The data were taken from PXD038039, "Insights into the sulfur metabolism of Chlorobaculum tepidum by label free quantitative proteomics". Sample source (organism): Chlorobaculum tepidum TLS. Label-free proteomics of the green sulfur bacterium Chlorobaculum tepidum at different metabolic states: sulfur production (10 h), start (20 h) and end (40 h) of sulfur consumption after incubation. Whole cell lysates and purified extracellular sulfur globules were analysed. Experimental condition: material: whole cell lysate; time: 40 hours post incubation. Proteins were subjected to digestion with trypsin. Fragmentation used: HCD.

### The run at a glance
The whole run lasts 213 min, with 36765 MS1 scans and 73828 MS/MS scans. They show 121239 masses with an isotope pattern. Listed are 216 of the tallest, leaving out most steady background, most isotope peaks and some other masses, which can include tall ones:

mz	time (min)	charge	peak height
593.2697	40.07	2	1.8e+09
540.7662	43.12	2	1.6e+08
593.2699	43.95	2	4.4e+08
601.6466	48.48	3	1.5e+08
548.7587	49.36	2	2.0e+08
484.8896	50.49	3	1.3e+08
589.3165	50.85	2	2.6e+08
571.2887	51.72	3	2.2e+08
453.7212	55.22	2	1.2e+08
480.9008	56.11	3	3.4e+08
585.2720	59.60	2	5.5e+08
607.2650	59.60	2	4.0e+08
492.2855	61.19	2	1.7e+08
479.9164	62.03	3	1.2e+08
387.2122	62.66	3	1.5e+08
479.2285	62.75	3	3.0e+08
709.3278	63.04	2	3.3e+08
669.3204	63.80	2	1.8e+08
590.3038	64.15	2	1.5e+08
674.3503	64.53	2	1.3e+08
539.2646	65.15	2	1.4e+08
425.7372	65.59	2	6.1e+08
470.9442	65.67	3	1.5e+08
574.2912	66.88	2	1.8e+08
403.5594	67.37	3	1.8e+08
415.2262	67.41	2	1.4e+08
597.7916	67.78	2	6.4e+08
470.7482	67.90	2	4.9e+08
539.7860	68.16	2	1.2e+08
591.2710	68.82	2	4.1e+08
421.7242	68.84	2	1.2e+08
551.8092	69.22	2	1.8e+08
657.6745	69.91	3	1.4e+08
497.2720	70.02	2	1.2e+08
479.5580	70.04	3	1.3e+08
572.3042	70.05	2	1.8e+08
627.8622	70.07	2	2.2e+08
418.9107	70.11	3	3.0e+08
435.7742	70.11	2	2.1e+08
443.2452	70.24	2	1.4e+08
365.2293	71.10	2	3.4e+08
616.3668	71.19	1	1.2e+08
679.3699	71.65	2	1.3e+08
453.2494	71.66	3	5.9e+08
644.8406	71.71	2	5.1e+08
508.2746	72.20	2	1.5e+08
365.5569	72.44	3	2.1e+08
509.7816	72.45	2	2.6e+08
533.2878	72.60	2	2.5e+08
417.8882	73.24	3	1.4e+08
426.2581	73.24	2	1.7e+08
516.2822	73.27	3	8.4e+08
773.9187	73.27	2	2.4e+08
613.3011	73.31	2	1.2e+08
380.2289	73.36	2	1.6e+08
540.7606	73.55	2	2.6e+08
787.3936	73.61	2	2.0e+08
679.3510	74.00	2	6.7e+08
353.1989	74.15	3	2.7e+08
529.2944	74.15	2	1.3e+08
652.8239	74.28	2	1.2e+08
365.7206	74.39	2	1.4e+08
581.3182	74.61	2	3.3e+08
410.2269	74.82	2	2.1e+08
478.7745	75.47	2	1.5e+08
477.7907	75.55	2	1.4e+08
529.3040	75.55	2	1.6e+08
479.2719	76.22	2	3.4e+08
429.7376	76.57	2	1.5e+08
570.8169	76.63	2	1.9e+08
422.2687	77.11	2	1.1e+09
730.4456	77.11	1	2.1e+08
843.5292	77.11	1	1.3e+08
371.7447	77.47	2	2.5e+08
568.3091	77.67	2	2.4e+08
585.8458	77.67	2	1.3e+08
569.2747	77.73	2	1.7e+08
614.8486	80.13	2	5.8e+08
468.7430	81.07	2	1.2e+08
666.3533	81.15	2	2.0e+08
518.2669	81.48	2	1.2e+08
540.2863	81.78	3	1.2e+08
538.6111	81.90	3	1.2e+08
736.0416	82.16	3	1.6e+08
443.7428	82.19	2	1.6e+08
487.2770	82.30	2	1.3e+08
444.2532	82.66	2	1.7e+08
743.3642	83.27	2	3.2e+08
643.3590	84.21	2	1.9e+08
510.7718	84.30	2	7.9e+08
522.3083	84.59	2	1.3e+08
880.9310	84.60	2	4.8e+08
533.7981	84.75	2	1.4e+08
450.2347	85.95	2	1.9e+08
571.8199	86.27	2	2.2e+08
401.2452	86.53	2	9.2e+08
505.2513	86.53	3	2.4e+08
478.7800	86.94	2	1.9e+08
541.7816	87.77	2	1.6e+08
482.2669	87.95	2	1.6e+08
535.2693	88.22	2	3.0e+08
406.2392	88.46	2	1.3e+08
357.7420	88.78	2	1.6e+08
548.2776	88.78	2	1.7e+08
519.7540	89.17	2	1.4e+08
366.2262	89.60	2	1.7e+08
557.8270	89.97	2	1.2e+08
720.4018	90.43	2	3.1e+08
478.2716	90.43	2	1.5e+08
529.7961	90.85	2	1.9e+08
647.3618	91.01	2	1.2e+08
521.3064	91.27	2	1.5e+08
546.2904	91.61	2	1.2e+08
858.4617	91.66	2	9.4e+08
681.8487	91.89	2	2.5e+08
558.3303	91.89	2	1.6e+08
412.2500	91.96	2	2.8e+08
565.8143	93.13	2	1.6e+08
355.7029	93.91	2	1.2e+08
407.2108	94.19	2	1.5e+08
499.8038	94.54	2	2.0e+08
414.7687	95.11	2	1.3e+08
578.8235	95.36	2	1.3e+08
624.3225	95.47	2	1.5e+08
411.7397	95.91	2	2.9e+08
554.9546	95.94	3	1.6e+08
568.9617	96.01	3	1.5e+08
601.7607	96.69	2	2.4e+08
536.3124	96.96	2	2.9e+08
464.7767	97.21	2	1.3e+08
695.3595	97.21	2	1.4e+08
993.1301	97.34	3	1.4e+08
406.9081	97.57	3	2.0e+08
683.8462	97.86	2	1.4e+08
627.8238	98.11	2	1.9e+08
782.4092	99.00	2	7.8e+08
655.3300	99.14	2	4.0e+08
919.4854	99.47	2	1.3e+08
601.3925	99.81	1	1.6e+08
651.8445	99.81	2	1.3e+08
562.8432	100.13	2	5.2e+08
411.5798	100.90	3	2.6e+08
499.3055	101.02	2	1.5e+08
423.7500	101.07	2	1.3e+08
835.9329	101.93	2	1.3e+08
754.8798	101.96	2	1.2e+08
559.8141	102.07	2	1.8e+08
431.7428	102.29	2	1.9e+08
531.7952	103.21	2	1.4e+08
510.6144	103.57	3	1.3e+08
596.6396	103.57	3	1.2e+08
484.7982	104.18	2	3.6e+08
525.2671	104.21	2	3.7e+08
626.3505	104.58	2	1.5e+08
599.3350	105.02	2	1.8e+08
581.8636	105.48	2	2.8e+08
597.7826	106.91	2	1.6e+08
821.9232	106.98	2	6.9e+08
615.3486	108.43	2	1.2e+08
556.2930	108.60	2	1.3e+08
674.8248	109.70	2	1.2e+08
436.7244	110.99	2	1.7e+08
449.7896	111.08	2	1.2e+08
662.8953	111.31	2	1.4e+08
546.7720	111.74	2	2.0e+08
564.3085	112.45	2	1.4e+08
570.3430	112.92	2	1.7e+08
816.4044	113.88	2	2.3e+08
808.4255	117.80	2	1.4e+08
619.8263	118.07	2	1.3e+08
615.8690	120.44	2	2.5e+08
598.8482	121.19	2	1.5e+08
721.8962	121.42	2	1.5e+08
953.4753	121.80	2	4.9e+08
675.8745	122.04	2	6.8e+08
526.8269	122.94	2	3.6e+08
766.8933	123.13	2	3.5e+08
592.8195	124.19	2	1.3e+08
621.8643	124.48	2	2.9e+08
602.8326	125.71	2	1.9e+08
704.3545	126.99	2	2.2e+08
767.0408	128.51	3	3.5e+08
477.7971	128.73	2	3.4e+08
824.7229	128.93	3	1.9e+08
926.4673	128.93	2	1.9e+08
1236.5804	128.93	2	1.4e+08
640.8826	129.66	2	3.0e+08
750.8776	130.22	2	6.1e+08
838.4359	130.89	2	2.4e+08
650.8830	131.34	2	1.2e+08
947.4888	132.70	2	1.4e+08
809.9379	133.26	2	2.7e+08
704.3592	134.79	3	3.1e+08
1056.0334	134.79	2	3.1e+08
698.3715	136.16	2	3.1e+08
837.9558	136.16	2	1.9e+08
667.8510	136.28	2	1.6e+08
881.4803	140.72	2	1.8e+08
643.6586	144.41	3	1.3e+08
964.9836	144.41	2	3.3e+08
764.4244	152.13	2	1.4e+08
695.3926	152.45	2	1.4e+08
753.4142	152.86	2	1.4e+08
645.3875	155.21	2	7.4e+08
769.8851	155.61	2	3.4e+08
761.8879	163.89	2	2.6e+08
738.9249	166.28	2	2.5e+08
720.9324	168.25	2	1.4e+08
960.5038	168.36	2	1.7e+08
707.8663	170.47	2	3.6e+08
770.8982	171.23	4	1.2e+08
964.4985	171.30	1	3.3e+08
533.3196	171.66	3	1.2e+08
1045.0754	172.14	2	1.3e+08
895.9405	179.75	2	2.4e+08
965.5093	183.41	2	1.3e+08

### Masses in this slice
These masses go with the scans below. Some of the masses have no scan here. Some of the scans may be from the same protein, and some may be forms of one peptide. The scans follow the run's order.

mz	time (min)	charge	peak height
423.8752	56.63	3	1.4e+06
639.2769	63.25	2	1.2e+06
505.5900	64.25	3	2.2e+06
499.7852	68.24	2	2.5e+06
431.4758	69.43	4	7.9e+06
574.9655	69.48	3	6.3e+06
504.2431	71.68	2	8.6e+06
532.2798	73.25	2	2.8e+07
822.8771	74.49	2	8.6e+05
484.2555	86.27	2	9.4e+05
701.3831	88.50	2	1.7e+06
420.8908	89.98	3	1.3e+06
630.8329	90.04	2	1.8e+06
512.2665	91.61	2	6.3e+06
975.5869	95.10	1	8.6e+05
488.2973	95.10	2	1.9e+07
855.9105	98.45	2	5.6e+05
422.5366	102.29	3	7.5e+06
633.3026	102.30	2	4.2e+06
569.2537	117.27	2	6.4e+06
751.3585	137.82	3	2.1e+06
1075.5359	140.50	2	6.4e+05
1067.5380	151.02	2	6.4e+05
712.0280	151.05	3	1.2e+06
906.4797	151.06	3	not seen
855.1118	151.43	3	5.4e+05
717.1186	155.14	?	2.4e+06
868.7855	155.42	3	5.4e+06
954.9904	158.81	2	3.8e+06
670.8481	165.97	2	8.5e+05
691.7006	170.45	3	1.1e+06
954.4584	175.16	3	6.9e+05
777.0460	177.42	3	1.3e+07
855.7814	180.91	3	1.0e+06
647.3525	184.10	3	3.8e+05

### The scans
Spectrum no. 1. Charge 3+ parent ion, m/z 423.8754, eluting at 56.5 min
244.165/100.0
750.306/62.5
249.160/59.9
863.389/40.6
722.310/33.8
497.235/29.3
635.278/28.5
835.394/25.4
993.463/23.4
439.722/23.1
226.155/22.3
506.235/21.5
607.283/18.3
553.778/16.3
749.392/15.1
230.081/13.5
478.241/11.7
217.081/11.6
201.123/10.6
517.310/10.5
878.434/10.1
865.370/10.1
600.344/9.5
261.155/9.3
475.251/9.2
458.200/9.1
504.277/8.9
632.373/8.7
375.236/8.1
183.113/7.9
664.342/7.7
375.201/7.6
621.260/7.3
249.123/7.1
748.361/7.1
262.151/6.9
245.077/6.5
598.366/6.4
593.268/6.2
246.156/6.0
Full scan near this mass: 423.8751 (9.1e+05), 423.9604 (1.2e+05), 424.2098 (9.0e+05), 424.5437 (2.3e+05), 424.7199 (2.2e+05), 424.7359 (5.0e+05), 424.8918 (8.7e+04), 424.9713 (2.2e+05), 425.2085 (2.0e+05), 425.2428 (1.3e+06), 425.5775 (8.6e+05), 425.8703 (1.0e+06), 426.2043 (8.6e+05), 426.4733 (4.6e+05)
Fragment annotation:
* 244.165 = y2
* 749.392 = y6
* 375.201 = y6++
* 878.434 = y7
* 439.722 = y7++
* 993.463 = y8
* 497.235 = y8++
* 553.778 = y9++
* 226.155 = y2-H2O
* 249.160 = a2
* 458.200 = int(DEGR)
* 506.235 = int(EGRY)
First choice: YLDEGRYEPK
Conf.: 99%
Alternatives: none close

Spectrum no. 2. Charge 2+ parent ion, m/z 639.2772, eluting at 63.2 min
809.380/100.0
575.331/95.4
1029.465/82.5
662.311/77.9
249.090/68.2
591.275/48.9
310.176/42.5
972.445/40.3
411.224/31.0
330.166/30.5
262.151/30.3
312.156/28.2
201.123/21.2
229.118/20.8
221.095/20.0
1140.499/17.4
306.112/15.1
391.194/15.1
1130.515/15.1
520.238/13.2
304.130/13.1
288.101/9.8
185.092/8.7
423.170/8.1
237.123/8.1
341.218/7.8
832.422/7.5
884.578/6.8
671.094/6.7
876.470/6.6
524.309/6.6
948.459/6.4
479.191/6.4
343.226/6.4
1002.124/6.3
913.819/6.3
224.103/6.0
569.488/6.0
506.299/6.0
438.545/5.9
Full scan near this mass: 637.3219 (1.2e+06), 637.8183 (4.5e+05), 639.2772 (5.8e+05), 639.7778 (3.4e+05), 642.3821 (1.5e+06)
Fragment annotation:
* 262.151 = y2
* 391.194 = y3
* 520.238 = y4
* 591.275 = y5
* 662.311 = y6
* 809.380 = y7
* 972.445 = y8
* 1029.465 = y9
* 1130.515 = y10
* 249.090 = b2
* 306.112 = b3
* 185.092 = b2-CH4SO
* 288.101 = b3-H2O
* 221.095 = a2
First choice: M[Oxidation]TGYFAAEESR
Conf.: 99%
Alternatives: none close

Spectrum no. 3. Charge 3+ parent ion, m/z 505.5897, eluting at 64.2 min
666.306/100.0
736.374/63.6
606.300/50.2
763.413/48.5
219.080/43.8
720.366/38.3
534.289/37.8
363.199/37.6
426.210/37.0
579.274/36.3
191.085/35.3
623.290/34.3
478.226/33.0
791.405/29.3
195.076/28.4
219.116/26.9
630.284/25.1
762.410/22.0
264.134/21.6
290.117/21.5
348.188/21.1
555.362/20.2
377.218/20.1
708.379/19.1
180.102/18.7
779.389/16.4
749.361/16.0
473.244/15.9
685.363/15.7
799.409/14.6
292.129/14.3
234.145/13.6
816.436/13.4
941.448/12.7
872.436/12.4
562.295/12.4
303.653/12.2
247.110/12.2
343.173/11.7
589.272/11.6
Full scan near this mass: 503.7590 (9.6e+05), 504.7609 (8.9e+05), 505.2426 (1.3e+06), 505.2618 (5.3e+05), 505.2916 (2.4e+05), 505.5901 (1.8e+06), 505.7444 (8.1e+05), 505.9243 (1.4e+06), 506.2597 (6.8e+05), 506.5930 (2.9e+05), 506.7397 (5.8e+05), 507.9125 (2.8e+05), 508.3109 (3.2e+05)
Fragment annotation:
* 363.199 = y3
* 478.226 = y4
* 579.274 = y5
* 666.306 = y6
* 779.389 = y7
* 623.290 = b6
* 736.374 = b7
* 708.379 = a7
First choice: NLNHSGIISTDTSR
Conf.: 90%
Alternatives: none close
Likely co-fragmented peptide: M[Oxidation]AAWSVNSK (2+, m/z 505.24): b2 219.080, y2 234.145, b3 290.117, y3 348.188, y5 534.289, y6 720.366, y7 791.405

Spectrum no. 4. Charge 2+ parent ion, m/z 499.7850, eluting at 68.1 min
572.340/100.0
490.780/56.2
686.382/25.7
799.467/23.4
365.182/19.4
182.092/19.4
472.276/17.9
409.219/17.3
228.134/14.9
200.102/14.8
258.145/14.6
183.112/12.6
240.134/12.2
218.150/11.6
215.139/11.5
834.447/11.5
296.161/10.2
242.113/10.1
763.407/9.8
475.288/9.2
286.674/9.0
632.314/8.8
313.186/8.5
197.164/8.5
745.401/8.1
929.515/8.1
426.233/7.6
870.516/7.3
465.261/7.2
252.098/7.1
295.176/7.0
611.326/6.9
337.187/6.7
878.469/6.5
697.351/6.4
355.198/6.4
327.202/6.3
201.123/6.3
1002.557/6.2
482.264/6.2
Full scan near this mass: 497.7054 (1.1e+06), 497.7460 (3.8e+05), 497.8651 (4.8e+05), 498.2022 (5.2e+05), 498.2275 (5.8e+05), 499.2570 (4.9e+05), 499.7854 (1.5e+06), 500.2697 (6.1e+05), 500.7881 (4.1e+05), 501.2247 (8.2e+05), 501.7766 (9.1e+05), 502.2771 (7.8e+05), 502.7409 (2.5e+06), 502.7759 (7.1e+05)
Fragment annotation: -
First choice: no peptide assigned

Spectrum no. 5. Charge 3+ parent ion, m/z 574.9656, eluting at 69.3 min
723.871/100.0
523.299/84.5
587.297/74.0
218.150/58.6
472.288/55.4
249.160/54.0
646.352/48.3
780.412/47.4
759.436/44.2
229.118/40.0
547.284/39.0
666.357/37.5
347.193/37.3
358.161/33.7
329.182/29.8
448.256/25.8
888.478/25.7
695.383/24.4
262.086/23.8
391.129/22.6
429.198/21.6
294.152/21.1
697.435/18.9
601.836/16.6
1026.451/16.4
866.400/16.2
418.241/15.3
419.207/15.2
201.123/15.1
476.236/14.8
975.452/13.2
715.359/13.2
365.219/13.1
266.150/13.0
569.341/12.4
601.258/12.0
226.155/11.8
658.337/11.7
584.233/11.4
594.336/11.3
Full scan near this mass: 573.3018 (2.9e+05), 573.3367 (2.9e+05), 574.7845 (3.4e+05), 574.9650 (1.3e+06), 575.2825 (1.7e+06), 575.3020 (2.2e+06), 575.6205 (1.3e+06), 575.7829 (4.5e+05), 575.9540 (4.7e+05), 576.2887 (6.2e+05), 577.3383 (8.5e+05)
Compared with scan 1, this peptide measures about 453.27 Da heavier. Shifted by that mass, divided by the ion's charge: scan 1's y2 to 697.435 (y6 here), y6++ to 601.836 (y10++ here), y7++ to 666.357 (y11++ here), y8++ to 723.871 (y12++ here), y9++ to 780.412 (y13++ here).
Fragment annotation:
* 472.288 = y4
* 697.435 = y6
* 601.836 = y10++
* 666.357 = y11++
* 723.871 = y12++
* 780.412 = y13++
* 1026.451 = b8
* 715.359 = y12-NH3++
* 249.160 = a2
* 358.161 = int(LDE)
First choice: YLDEGRYEPKPTVR
Conf.: 90%
Alternatives: none close
Likely co-fragmented peptide: M[Oxidation]NELVEAATR (2+, m/z 575.28): b2 262.086, b3 391.129, y4 418.241, y5 547.284, y6 646.352, y7 759.436, y8 888.478, b9 975.452

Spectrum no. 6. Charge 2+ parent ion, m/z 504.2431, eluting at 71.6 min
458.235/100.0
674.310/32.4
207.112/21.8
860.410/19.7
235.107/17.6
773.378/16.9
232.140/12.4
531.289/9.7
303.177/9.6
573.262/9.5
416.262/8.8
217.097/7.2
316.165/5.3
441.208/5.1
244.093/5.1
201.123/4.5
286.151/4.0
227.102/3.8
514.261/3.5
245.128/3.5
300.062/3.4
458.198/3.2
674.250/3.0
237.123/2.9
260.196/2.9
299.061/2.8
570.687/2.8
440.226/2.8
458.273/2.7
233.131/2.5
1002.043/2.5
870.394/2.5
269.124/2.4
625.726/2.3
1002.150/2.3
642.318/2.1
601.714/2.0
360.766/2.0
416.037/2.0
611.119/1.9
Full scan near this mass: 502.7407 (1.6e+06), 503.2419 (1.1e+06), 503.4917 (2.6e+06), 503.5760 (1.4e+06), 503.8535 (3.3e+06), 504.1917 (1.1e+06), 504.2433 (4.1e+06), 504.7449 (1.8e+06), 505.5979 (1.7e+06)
Fragment annotation:
* 232.140 = y2
* 458.235 = y4
* 573.262 = y5
* 674.310 = y6
* 773.378 = y7
* 860.410 = y8
* 235.107 = b2
* 440.226 = y4-H2O
* 441.208 = y4-NH3
* 217.097 = b2-H2O
* 316.165 = b3-H2O
* 207.112 = a2
* 201.123 = int(VT)
* 227.102 = int(PE)
First choice: FSVTDPEGR
Conf.: 99%
Alternatives: none close

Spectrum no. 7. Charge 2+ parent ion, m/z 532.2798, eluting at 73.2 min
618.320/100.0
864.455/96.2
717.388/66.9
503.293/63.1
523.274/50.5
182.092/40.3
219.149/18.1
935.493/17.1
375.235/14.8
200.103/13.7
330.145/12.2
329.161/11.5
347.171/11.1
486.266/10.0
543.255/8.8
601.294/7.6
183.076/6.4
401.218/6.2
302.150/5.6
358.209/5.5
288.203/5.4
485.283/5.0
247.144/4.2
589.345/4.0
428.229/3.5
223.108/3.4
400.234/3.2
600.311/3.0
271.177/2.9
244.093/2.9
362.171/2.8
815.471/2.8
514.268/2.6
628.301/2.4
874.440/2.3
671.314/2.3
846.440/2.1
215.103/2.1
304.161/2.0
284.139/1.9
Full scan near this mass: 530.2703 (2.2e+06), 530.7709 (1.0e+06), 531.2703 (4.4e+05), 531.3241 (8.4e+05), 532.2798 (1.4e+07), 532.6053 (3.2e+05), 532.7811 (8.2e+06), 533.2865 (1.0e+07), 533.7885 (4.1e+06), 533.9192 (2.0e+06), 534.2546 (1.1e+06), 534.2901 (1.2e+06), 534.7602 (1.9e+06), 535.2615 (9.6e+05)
Fragment annotation:
* 288.203 = y2
* 375.235 = y3
* 503.293 = y4
* 618.320 = y5
* 717.388 = y6
* 864.455 = y7
* 935.493 = y8
* 200.103 = b2
* 347.171 = b3
* 271.177 = y2-NH3
* 358.209 = y3-NH3
* 485.283 = y4-H2O
* 486.266 = y4-NH3
* 600.311 = y5-H2O
* 601.294 = y5-NH3
* 846.440 = y7-H2O
* 182.092 = b2-H2O
* 183.076 = b2-NH3
* 329.161 = b3-H2O
* 330.145 = b3-NH3
* 428.229 = b4-H2O
* 543.255 = b5-H2O
* 671.314 = b6-H2O
* 523.274 = precursor-H2O++
* 215.103 = int(VD)
* 219.149 = int(FV-CO)
* 244.093 = int(DQ)
* 247.144 = int(FV)
* 362.171 = int(FVD)
First choice: QAFVDQSLR
Conf.: 99%
Alternatives: none close

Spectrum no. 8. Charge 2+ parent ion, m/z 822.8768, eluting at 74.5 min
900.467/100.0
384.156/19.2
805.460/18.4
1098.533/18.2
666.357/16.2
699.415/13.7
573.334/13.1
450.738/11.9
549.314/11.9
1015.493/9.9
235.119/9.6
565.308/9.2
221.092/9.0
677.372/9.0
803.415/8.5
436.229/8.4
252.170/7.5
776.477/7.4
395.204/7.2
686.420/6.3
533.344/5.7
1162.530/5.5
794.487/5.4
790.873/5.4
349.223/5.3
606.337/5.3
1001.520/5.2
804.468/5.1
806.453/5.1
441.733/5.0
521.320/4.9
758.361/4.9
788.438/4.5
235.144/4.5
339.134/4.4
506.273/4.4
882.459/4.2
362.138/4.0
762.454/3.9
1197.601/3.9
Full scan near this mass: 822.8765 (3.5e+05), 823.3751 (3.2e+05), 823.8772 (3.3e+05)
Fragment annotation:
* 395.204 = y3
* 565.308 = y5
* 666.357 = y6
* 803.415 = y7
* 900.467 = y8
* 450.738 = y8++
* 1015.493 = y9
* 1162.530 = y10
* 221.092 = b2
* 384.156 = b3
* 882.459 = y8-H2O
* 441.733 = y8-H2O++
* 1098.533 = y10-CH4SO
* 1197.601 = y11-CH4SO
* 790.873 = precursor-CH4SO++
* 235.119 = int(PH)
* 362.138 = int(VM[Oxidation]D)
* 506.273 = int(PHTAV)
First choice: YGYVM[Oxidation]DPHTAVGYR
Conf.: 99%
Alternatives: none close

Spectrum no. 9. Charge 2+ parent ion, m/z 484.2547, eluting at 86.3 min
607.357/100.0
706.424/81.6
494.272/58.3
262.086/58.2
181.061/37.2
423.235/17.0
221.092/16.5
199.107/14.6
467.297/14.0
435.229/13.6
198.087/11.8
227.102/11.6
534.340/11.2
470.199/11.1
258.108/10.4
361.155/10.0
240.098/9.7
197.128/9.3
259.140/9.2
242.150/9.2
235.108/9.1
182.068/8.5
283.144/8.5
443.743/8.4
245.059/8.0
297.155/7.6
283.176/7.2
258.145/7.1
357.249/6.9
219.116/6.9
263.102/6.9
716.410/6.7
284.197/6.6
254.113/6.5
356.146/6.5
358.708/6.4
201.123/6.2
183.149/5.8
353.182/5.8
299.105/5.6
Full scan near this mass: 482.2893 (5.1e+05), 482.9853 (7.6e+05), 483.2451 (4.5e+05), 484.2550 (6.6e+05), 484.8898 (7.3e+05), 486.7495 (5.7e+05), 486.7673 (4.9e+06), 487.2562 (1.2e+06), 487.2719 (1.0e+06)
Fragment annotation:
* 423.235 = y3
* 494.272 = y4
* 607.357 = y5
* 706.424 = y6
* 262.086 = b2
* 361.155 = b3
* 259.140 = y2-NH3
* 198.087 = b2-CH4SO
* 245.059 = b2-NH3
* 297.155 = b3-CH4SO
* 284.197 = int(VLA)
First choice: NM[Oxidation]VLAFTR
Conf.: 99%
Alternatives: none close

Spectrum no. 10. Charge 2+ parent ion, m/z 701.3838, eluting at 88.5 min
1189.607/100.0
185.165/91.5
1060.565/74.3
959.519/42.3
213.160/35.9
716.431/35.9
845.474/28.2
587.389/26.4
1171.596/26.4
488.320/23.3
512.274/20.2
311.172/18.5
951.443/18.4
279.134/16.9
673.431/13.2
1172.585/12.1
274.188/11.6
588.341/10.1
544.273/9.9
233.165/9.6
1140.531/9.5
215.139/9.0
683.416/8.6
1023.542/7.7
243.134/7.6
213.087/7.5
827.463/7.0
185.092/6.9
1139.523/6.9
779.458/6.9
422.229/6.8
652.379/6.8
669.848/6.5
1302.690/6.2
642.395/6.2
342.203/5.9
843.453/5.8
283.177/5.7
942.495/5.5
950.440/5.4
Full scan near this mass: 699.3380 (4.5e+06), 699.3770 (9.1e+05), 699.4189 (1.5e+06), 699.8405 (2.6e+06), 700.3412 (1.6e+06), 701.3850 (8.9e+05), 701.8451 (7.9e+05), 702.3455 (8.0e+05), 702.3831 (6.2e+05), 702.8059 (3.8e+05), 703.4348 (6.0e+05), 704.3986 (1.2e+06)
Fragment annotation:
* 274.188 = y2
* 488.320 = y4
* 587.389 = y5
* 716.431 = y6
* 845.474 = y7
* 959.519 = y8
* 1060.565 = y9
* 1189.607 = y10
* 1302.690 = y11
* 213.160 = b2
* 342.203 = b3
* 827.463 = y7-H2O
* 942.495 = y8-NH3
* 1171.596 = y10-H2O
* 1172.585 = y10-NH3
* 185.165 = a2
* 215.139 = int(TI)
* 243.134 = int(IE)
First choice: VIETNEEVTIVR
Conf.: 99%
Alternatives: none close

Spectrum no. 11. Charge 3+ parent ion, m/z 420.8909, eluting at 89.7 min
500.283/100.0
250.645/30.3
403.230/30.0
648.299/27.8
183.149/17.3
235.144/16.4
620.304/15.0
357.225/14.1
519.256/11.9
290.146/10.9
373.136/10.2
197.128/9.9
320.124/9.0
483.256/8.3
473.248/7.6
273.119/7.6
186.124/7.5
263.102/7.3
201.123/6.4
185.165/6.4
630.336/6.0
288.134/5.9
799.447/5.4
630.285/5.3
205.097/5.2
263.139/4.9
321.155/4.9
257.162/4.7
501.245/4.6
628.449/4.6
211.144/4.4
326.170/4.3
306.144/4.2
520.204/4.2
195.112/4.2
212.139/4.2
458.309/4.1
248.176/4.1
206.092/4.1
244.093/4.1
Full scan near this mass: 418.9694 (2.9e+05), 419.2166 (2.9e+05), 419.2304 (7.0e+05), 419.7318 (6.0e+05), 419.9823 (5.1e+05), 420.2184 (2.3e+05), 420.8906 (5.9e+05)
Fragment annotation:
* 290.146 = y2
* 403.230 = y3
* 500.283 = y4
* 250.645 = y4++
* 519.256 = b5
* 648.299 = b6
* 273.119 = y2-NH3
* 483.256 = y4-NH3
* 501.245 = b5-H2O
* 630.285 = b6-H2O
* 248.176 = a2
* 620.304 = a6
* 183.149 = int(IP-CO)
* 211.144 = int(IP)
* 244.093 = int(AGD)
* 326.170 = int(PLD)
* 373.136 = int(AGDE)
First choice: KFAGDEIPLDR
Conf.: 99%
Alternatives: none close

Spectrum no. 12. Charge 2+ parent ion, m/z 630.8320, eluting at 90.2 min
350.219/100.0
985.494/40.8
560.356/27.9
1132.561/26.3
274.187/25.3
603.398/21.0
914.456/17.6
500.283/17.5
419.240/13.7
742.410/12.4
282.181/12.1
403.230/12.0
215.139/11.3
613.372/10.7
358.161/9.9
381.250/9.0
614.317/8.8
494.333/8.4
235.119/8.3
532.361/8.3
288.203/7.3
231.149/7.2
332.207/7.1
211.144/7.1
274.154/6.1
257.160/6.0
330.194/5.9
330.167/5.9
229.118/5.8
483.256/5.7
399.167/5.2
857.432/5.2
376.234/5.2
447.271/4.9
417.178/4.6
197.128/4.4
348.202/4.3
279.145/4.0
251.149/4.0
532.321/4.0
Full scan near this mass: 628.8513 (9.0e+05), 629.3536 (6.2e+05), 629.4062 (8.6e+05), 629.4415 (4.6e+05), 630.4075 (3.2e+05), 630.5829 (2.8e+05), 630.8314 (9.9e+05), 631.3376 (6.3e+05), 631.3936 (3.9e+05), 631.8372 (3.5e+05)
Fragment annotation:
* 403.230 = y3
* 500.283 = y4
* 613.372 = y5
* 742.410 = y6
* 857.432 = y7
* 914.456 = y8
* 985.494 = y9
* 1132.561 = y10
* 483.256 = y4-NH3
* 358.161 = int(DEI)
First choice: KFAGDEIPLDR
Conf.: 99%
Alternatives: none close

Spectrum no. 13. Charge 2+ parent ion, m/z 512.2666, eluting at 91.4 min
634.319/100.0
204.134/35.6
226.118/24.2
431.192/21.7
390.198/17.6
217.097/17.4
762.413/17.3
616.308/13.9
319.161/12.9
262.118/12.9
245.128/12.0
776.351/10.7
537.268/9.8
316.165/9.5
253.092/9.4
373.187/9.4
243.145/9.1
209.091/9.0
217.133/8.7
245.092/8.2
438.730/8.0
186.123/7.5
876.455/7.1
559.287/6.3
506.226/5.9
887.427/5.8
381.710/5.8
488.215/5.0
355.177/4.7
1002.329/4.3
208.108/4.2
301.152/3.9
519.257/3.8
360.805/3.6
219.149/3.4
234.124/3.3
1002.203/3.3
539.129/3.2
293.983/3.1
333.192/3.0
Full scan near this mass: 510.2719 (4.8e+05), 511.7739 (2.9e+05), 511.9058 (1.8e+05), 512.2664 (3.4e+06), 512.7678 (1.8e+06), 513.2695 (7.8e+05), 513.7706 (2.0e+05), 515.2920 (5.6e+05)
Fragment annotation: -
First choice: not identified

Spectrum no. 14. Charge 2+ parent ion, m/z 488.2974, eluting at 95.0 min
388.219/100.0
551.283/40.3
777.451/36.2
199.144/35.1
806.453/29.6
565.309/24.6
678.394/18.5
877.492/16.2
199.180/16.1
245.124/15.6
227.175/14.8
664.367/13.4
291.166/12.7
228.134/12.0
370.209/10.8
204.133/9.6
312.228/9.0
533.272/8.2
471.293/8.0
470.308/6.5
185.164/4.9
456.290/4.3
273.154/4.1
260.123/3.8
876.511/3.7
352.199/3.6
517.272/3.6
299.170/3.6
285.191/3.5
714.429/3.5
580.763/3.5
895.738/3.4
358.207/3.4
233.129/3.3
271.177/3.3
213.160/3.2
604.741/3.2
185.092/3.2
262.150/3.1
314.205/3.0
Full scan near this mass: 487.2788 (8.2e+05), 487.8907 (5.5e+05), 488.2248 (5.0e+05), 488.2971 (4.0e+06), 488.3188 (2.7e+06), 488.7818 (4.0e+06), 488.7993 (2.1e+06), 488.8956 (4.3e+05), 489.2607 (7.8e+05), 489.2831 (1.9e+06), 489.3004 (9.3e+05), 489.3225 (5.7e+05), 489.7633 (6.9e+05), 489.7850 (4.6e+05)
Fragment annotation:
* 204.133 = y2
* 291.166 = y3
* 388.219 = y4
* 551.283 = y5
* 664.367 = y6
* 777.451 = y7
* 876.511 = y8
* 199.144 = b2
* 312.228 = b3
* 273.154 = y3-H2O
* 370.209 = y4-H2O
* 533.272 = y5-H2O
* 185.092 = int(PS)
* 185.164 = int(VL-CO)
* 199.180 = int(LL-CO)
* 213.160 = int(VL)
* 227.175 = int(LL)
First choice: VVLLYPSGK
Conf.: 99%
Alternatives: none close
Likely co-fragmented peptide: VAGAIGFSVR (2+, m/z 488.78): b3 228.134, b4 299.170, y5 565.309, y6 678.394, y8 806.453, y9 877.492

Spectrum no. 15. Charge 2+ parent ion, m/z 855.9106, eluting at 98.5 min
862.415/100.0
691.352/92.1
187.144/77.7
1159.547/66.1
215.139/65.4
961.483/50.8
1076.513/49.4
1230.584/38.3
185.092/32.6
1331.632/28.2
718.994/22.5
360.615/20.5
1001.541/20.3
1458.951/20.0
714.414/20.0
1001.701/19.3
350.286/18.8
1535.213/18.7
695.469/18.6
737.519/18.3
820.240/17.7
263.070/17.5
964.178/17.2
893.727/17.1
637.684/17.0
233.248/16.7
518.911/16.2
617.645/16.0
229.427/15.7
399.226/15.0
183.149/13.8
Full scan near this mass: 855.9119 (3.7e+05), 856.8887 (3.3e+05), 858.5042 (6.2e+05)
Fragment annotation:
* 691.352 = y6
* 862.415 = y8
* 961.483 = y9
* 1076.513 = y10
* 215.139 = b2
* 1159.547 = y11-CH4SO
* 1230.584 = y12-CH4SO
* 1331.632 = y13-CH4SO
* 399.226 = b4-H2O
* 187.144 = a2
* 185.092 = int(PS)
* 263.070 = int(M[Oxidation]D)
First choice: TLTTAM[Oxidation]DVGNPSNFAR
Conf.: 90%
Alternatives: none close

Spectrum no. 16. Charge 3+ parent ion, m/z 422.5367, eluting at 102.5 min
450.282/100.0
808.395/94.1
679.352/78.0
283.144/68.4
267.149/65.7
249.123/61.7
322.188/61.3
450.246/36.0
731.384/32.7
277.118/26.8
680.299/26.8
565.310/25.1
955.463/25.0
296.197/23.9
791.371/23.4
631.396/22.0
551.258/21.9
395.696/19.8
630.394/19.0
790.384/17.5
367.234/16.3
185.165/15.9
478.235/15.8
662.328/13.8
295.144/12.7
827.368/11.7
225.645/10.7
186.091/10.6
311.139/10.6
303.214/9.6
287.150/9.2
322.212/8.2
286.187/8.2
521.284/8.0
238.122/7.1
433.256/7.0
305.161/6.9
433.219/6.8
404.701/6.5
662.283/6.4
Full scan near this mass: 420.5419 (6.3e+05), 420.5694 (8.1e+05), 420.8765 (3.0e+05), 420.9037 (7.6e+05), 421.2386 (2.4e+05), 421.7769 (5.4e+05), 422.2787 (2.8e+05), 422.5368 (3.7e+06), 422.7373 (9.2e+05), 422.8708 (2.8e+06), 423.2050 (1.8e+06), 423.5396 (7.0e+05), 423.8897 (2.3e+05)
Fragment annotation:
* 303.214 = y2
* 450.282 = y3
* 225.645 = y3++
* 565.310 = y4
* 679.352 = y5
* 808.395 = y6
* 404.701 = y6++
* 955.463 = y7
* 478.235 = y7++
* 311.139 = b2
* 286.187 = y2-NH3
* 433.256 = y3-NH3
* 662.328 = y5-NH3
* 790.384 = y6-H2O
* 791.371 = y6-NH3
* 395.696 = y6-H2O++
* 283.144 = a2
* 249.123 = int(FE-CO)
* 267.149 = int(FF-CO)
* 277.118 = int(FE)
* 295.144 = int(FF)
First choice: YFFENDFRK
Conf.: 99%
Alternatives: none close

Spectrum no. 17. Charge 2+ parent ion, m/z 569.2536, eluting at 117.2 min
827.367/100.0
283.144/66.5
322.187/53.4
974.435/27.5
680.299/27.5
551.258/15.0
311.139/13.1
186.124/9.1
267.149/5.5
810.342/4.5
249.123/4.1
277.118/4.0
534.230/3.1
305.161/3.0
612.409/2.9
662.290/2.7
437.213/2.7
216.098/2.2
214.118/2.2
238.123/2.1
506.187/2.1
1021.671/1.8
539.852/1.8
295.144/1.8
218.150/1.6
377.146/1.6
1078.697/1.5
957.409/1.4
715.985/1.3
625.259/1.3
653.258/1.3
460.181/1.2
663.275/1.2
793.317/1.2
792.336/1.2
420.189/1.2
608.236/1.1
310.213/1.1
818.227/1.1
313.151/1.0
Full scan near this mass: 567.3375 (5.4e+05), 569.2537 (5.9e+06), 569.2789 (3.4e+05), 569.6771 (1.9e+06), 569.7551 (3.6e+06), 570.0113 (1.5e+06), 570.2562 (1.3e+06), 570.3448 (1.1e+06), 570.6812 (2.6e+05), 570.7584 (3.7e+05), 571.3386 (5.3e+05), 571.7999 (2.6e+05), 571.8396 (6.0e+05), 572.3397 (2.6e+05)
Relative to scan 16, the neutral mass is about 128.10 Da lighter. The peaks in common include that scan's b2. Moved by the same mass: scan 16's y3 to 322.187 (y2 here), y4 to 437.213 (y3 here), y5 to 551.258 (y4 here), y6 to 680.299 (y5 here), y7 to 827.367 (y6 here).
Fragment annotation:
* 322.187 = y2
* 437.213 = y3
* 551.258 = y4
* 680.299 = y5
* 827.367 = y6
* 974.435 = y7
* 311.139 = b2
* 305.161 = y2-NH3
* 420.189 = y3-NH3
* 534.230 = y4-NH3
* 662.290 = y5-H2O
* 663.275 = y5-NH3
* 810.342 = y6-NH3
* 957.409 = y7-NH3
* 283.144 = a2
* 249.123 = int(FE-CO)
* 267.149 = int(FF-CO)
* 277.118 = int(FE)
* 295.144 = int(FF)
* 377.146 = int(NDF)
* 506.187 = int(FEND)
First choice: YFFENDFR
Conf.: 99%
Alternatives: none close

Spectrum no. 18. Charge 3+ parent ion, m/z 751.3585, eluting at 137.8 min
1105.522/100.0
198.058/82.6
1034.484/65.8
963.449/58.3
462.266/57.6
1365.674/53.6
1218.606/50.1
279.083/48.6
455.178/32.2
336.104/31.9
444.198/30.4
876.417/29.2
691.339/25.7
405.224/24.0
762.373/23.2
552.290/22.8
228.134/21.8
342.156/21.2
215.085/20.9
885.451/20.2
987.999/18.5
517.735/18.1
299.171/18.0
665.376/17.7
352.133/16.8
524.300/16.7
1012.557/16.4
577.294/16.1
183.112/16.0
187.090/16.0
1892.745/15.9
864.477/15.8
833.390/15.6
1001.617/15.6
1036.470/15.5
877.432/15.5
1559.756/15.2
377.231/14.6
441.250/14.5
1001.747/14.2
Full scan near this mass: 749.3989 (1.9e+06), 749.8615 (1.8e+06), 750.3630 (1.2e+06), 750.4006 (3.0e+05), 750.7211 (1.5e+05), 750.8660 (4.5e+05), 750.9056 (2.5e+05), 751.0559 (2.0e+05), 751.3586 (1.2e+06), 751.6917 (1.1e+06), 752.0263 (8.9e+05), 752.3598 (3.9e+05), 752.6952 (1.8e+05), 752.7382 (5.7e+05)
Fragment annotation:
* 462.266 = y4
* 577.294 = y5
* 691.339 = y6
* 762.373 = y7
* 876.417 = y8
* 963.449 = y9
* 1034.484 = y10
* 1105.522 = y11
* 1218.606 = y12
* 1365.674 = y13
* 1559.756 = y15
* 885.451 = y17++
* 279.083 = b2
* 336.104 = b3
* 444.198 = b8++
* 517.735 = b9++
* 215.085 = b2-CH4SO
* 342.156 = int(GHF)
* 405.224 = int(PIGH)
* 552.290 = int(PIGHF)
* 665.376 = int(PIGHFI)
First choice: M[Oxidation]MGFPIGHFIAASNANDSVTR
Conf.: 60%
Alternatives: MM[Oxidation]GFPIGHFIAASNANDSVTR (confidence 40%)

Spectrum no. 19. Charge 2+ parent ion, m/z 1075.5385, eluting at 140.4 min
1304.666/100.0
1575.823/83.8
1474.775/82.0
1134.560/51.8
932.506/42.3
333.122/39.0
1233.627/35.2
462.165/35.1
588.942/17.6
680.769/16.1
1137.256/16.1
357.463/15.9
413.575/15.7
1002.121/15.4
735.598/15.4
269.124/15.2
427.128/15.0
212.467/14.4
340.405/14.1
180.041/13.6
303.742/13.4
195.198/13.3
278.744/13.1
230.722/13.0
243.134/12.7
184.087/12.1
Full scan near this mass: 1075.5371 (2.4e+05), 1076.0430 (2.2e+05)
Fragment annotation:
* 932.506 = y8
* 1134.560 = y10
* 1233.627 = y11
* 1304.666 = y12
* 1474.775 = y14
* 1575.823 = y15
* 333.122 = b3
* 462.165 = b4
* 269.124 = b3-CH4SO
* 243.134 = int(EI)
First choice: M[Oxidation]GQEITGIAVSDAETLETIR
Conf.: 90%
Alternatives: none close

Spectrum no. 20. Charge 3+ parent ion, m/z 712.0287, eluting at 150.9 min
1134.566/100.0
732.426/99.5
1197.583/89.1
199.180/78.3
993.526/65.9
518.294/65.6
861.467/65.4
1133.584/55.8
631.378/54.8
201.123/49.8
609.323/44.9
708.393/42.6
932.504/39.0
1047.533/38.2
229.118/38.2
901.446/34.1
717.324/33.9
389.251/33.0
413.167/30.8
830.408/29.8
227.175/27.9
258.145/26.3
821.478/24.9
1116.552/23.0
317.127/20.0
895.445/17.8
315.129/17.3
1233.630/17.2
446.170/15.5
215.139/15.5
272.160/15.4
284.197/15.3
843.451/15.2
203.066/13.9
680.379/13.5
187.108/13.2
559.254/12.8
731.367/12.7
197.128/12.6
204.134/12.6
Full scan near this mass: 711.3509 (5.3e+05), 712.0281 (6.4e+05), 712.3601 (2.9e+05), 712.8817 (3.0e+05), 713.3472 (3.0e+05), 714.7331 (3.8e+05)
Against scan 19, this peptide measures about 16.00 Da lighter. Recurring here: scan 19's y8, y10 and y11. Shifted by that mass: that scan's b3 to 317.127, b4 to 446.170.
Fragment annotation:
* 389.251 = y3
* 518.294 = y4
* 631.378 = y5
* 732.426 = y6
* 861.467 = y7
* 932.504 = y8
* 1047.533 = y9
* 1134.566 = y10
* 1233.630 = y11
* 317.127 = b3
* 446.170 = b4
* 559.254 = b5
* 717.324 = b7
* 830.408 = b8
* 901.446 = b9
* 843.451 = y7-H2O
* 1116.552 = y10-H2O
* 187.108 = int(VS)
* 197.128 = int(IT-H2O)
* 203.066 = int(SD)
* 215.139 = int(IT)
* 258.145 = int(AVS)
* 272.160 = int(ITG)
* 315.129 = int(GQE)
First choice: MGQEITGIAVSDAETLETIR
Conf.: 99%
Alternatives: none close
Likely co-fragmented peptide: ILGM[Oxidation]GDIVSFVEK (2+, m/z 712.38): b2 227.175, b3 284.197, y5 609.323, y6 708.393, y7 821.478, y9 993.526, y11 1197.583

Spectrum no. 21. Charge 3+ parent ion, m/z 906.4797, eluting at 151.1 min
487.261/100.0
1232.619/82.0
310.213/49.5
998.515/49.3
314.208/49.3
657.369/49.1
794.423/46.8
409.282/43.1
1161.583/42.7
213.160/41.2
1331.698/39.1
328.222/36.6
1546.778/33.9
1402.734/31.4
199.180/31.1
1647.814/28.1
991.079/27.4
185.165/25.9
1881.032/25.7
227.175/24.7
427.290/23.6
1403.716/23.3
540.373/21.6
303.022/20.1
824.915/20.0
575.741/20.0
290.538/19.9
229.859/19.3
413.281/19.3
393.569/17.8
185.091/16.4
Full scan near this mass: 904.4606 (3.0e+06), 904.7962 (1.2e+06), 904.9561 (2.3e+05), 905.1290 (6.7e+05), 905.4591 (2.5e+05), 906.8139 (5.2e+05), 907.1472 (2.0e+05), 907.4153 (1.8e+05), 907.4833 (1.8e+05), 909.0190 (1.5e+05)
Fragment annotation:
* 487.261 = y4
* 657.369 = y6
* 794.423 = y7
* 998.515 = y9
* 1161.583 = y10
* 1232.619 = y11
* 1331.698 = y12
* 1402.734 = y13
* 1546.778 = y15
* 1647.814 = y16
* 227.175 = b2
* 328.222 = b3
* 427.290 = b4
* 540.373 = b5
* 310.213 = b3-H2O
* 409.282 = b4-H2O
* 199.180 = a2
* 185.165 = int(VL-CO)
* 213.160 = int(VL)
* 314.208 = int(ITV)
First choice: LITVLVATSGDTGSAVAYGFHGIPNTR
Conf.: 99%
Alternatives: none close

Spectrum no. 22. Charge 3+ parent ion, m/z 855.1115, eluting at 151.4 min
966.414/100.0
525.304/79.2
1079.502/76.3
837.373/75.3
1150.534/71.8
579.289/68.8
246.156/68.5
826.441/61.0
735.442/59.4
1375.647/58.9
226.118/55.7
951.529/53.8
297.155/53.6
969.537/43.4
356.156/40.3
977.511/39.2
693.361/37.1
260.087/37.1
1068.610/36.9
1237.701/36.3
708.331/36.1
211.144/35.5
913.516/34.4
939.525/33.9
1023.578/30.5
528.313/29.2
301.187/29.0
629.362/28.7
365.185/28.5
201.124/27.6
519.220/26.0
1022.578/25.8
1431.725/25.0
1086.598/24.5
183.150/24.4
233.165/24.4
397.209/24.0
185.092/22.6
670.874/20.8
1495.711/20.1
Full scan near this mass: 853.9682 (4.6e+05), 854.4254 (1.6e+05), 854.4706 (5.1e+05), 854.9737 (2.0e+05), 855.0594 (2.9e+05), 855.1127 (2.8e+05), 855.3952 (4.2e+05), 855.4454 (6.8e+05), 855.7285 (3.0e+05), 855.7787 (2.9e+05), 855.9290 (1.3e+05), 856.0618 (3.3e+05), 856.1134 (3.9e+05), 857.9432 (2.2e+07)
Fragment annotation:
* 365.185 = y3
* 693.361 = y7
* 977.511 = y10
* 1495.711 = y15
* 525.304 = b5
* 735.442 = b7
* 969.537 = b9
* 1068.610 = b10
* 201.124 = y2-NH3
* 301.187 = y3-CH4SO
* 528.313 = y6-CH4SO
* 629.362 = y7-CH4SO
* 913.516 = y10-CH4SO
* 1431.725 = y15-CH4SO
* 951.529 = b9-H2O
* 356.156 = int(PSGN)
* 397.209 = int(PDAL)
* 519.220 = int(PSGNY)
First choice: KPDALPIFSVPSGNYGNLTAGVM[Oxidation]AK
Conf.: 90%
Alternatives: none close
Likely co-fragmented peptide: VSSLADYM[Oxidation]ASFPQALEEEGFEAR (3+, m/z 855.06): y2 246.156, y5 579.289, y6 708.331, y7 837.373, y8 966.414, y9 1079.502, y10 1150.534, y12 1375.647

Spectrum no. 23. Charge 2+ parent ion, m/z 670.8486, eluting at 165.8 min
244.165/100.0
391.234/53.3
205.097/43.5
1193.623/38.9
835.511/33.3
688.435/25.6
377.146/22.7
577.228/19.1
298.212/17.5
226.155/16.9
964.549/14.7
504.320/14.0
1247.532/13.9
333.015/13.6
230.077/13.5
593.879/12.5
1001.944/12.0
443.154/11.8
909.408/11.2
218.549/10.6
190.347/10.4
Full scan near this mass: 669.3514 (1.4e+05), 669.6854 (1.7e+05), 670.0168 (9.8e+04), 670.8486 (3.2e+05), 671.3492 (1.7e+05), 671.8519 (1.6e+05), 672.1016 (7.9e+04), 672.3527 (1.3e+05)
Fragment annotation:
* 244.165 = y2
* 391.234 = y3
* 504.320 = y4
* 688.435 = y6
* 835.511 = y7
* 964.549 = y8
* 1193.623 = y11
* 205.097 = b2
* 377.146 = b4
* 226.155 = y2-H2O
* 230.077 = int(GGD)
* 298.212 = int(AIL)
First choice: FGGDEFAILFPK
Conf.: 99%
Alternatives: none close

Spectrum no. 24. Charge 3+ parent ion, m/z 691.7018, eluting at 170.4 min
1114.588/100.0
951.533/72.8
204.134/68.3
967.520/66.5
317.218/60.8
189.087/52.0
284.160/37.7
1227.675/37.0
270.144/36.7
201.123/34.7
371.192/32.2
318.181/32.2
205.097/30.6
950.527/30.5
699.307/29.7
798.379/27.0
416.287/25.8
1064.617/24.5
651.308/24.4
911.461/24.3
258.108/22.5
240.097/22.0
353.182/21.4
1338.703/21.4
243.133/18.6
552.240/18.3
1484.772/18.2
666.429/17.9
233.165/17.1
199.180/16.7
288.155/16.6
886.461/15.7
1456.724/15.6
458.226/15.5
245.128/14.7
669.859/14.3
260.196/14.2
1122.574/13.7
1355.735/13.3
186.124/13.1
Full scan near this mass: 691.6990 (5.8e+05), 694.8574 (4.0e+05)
Fragment annotation:
* 204.134 = y2
* 317.218 = y3
* 416.287 = y4
* 666.429 = y6
* 967.520 = y9
* 1114.588 = y10
* 1227.675 = y11
* 1355.735 = y12
* 1484.772 = y13
* 886.461 = y16++
* 189.087 = b2
* 186.124 = y2-H2O
* 1338.703 = y12-NH3
* 669.859 = y12-NH3++
* 284.160 = b3-H2O
* 371.192 = b4-H2O
* 458.226 = b5-H2O
* 201.123 = int(SI)
* 205.097 = int(FG)
* 240.097 = int(EQ-H2O)
* 243.133 = int(IE)
* 258.108 = int(EQ)
* 270.144 = int(SIS-H2O)
* 288.155 = int(SIS)
* 318.181 = int(LFG)
First choice: TSISSIEQLFGDEHLVLGK
Conf.: 99%
Alternatives: none close

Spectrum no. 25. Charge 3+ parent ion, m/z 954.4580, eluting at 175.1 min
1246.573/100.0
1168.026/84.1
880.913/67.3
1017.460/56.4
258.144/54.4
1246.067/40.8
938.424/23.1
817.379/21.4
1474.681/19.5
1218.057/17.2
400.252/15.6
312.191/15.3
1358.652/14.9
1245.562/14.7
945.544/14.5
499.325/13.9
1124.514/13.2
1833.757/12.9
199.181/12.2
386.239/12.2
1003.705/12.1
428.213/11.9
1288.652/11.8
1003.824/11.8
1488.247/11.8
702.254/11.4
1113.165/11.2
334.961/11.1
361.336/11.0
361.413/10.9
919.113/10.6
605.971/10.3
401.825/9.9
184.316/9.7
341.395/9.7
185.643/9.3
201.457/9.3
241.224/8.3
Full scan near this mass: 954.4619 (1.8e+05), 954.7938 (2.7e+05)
Fragment annotation:
* 817.379 = y7
* 1017.460 = y9
* 1245.562 = y11
* 1358.652 = y12
* 880.913 = y15++
* 938.424 = y16++
* 1124.514 = y20++
* 1168.026 = y21++
* 1246.067 = y23++
* 258.144 = b3
* 1246.573 = y23++ M+1
First choice: SGLLGVSGLSDDMRDLLDAEAENEQAR
Conf.: 90%
Alternatives: none close

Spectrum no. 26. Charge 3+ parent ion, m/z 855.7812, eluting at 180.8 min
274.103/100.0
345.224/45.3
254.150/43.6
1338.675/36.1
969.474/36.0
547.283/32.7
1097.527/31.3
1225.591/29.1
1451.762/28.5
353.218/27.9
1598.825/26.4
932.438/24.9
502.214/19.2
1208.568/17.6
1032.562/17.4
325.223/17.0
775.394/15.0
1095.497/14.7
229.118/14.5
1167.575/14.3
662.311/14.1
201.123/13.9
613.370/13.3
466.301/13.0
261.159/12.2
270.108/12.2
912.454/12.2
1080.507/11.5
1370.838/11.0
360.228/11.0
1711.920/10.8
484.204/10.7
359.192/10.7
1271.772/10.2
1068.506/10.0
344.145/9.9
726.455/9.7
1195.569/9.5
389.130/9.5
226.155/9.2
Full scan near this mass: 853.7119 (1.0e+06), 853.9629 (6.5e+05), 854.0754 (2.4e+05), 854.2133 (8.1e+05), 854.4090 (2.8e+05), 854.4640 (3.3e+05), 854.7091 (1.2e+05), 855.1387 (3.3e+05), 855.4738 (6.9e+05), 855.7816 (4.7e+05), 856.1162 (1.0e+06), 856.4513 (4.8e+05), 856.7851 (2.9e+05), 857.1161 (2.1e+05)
Fragment annotation:
* 345.224 = y3
* 547.283 = y5
* 662.311 = y6
* 775.394 = y7
* 912.454 = y8
* 969.474 = y9
* 1097.527 = y10
* 1225.591 = y11
* 1338.675 = y12
* 1451.762 = y13
* 1598.825 = y14
* 1711.920 = y15
* 1032.562 = y19++
* 274.103 = b3
* 502.214 = b5
* 1080.507 = y10-NH3
* 1208.568 = y11-NH3
* 484.204 = b5-H2O
* 201.123 = int(DL-CO)
* 229.118 = int(DL)
* 254.150 = int(PGV)
* 261.159 = int(LF)
* 270.108 = int(DPG)
* 344.145 = int(DLD)
* 353.218 = int(PGVV)
* 360.228 = int(VLF)
* 466.301 = int(PGVVL)
* 613.370 = int(PGVVLF)
First choice: TGDLDPGVVLFLLQQGHLDSDGLR
Conf.: 99%
Alternatives: none close

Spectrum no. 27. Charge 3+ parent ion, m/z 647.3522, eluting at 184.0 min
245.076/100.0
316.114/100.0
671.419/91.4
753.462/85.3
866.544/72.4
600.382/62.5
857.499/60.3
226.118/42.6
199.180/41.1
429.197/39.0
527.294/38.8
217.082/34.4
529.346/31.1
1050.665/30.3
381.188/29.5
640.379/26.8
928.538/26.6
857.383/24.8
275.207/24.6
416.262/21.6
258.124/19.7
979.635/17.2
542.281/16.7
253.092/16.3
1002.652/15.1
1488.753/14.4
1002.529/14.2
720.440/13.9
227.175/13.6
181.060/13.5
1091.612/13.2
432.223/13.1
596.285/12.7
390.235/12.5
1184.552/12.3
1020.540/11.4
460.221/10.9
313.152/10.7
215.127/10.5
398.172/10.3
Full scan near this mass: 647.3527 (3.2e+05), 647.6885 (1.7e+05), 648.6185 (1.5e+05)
Fragment annotation:
* 416.262 = y3
* 529.346 = y4
* 600.382 = y5
* 671.419 = y6
* 857.499 = y7
* 928.538 = y8
* 1488.753 = y12
* 227.175 = b2
* 199.180 = a2
* 313.152 = int(PQS)
* 398.172 = int(SFY)
* 460.221 = int(PQSF)
First choice: LIPQSFYYAWAALQLR
Conf.: 99%
Alternatives: none close

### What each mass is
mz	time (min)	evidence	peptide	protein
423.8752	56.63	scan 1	YLDEGRYEPK	thrC
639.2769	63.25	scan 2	M[Oxidation]TGYFAAEESR	thrC
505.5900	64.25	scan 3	NLNHSGIISTDTSR	ackA
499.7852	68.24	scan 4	unknown	-
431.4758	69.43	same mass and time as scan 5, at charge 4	YLDEGRYEPKPTVR	thrC
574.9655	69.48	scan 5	YLDEGRYEPKPTVR	thrC
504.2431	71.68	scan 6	FSVTDPEGR	ackA
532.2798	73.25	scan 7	QAFVDQSLR	thrC
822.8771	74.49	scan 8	YGYVM[Oxidation]DPHTAVGYR	thrC
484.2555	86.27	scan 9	NM[Oxidation]VLAFTR	diguanylate cyclase (Q8KDE7)
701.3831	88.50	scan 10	VIETNEEVTIVR	ackA
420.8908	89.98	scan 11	KFAGDEIPLDR	thrC
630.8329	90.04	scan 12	KFAGDEIPLDR	thrC
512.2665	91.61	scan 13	unknown	-
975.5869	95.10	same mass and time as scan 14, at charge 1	VVLLYPSGK	thrC
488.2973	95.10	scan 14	VVLLYPSGK	thrC
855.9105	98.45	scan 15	TLTTAM[Oxidation]DVGNPSNFAR	thrC
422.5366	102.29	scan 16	YFFENDFRK	thrC
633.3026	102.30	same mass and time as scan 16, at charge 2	YFFENDFRK	thrC
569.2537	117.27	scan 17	YFFENDFR	thrC
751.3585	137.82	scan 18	M[Oxidation]MGFPIGHFIAASNANDSVTR (site uncertain)	thrC
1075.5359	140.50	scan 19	M[Oxidation]GQEITGIAVSDAETLETIR	thrC
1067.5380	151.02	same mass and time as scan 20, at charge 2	MGQEITGIAVSDAETLETIR	thrC
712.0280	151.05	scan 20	MGQEITGIAVSDAETLETIR	thrC
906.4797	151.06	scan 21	LITVLVATSGDTGSAVAYGFHGIPNTR	thrC
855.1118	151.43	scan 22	KPDALPIFSVPSGNYGNLTAGVM[Oxidation]AK	thrC
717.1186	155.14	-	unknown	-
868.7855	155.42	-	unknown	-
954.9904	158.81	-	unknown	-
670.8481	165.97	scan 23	FGGDEFAILFPK	diguanylate cyclase (Q8KDE7)
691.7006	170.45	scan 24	TSISSIEQLFGDEHLVLGK	diguanylate cyclase (Q8KDE7)
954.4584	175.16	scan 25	SGLLGVSGLSDDMRDLLDAEAENEQAR	ackA
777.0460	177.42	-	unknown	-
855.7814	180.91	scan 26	TGDLDPGVVLFLLQQGHLDSDGLR	ackA
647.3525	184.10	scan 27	LIPQSFYYAWAALQLR	thrC

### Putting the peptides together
- Scans 1, 2, 5, 7, 8, 11, 12, 14, 15, 16, 17, 18, 19, 20, 21, 22 and 27: 15 peptides of Threonine synthase (thrC, Q8KAW6). These scans cover residues 61-71, 117-163, 197-205, 221-236, 239-314, 317-345 and 351-364 of its 441 residues.
- Scans 3, 6, 10, 25 and 26: 5 peptides of Acetate kinase (ackA, Q8KC99). These scans cover residues 61-69, 256-279, 286-312, 372-385 and 390-401 of its 410 residues.
- Scans 9, 23 and 24: 3 peptides of diguanylate cyclase (CT1105, Q8KDE7). These scans cover residues 44-62, 314-325 and 394-401 of its 403 residues.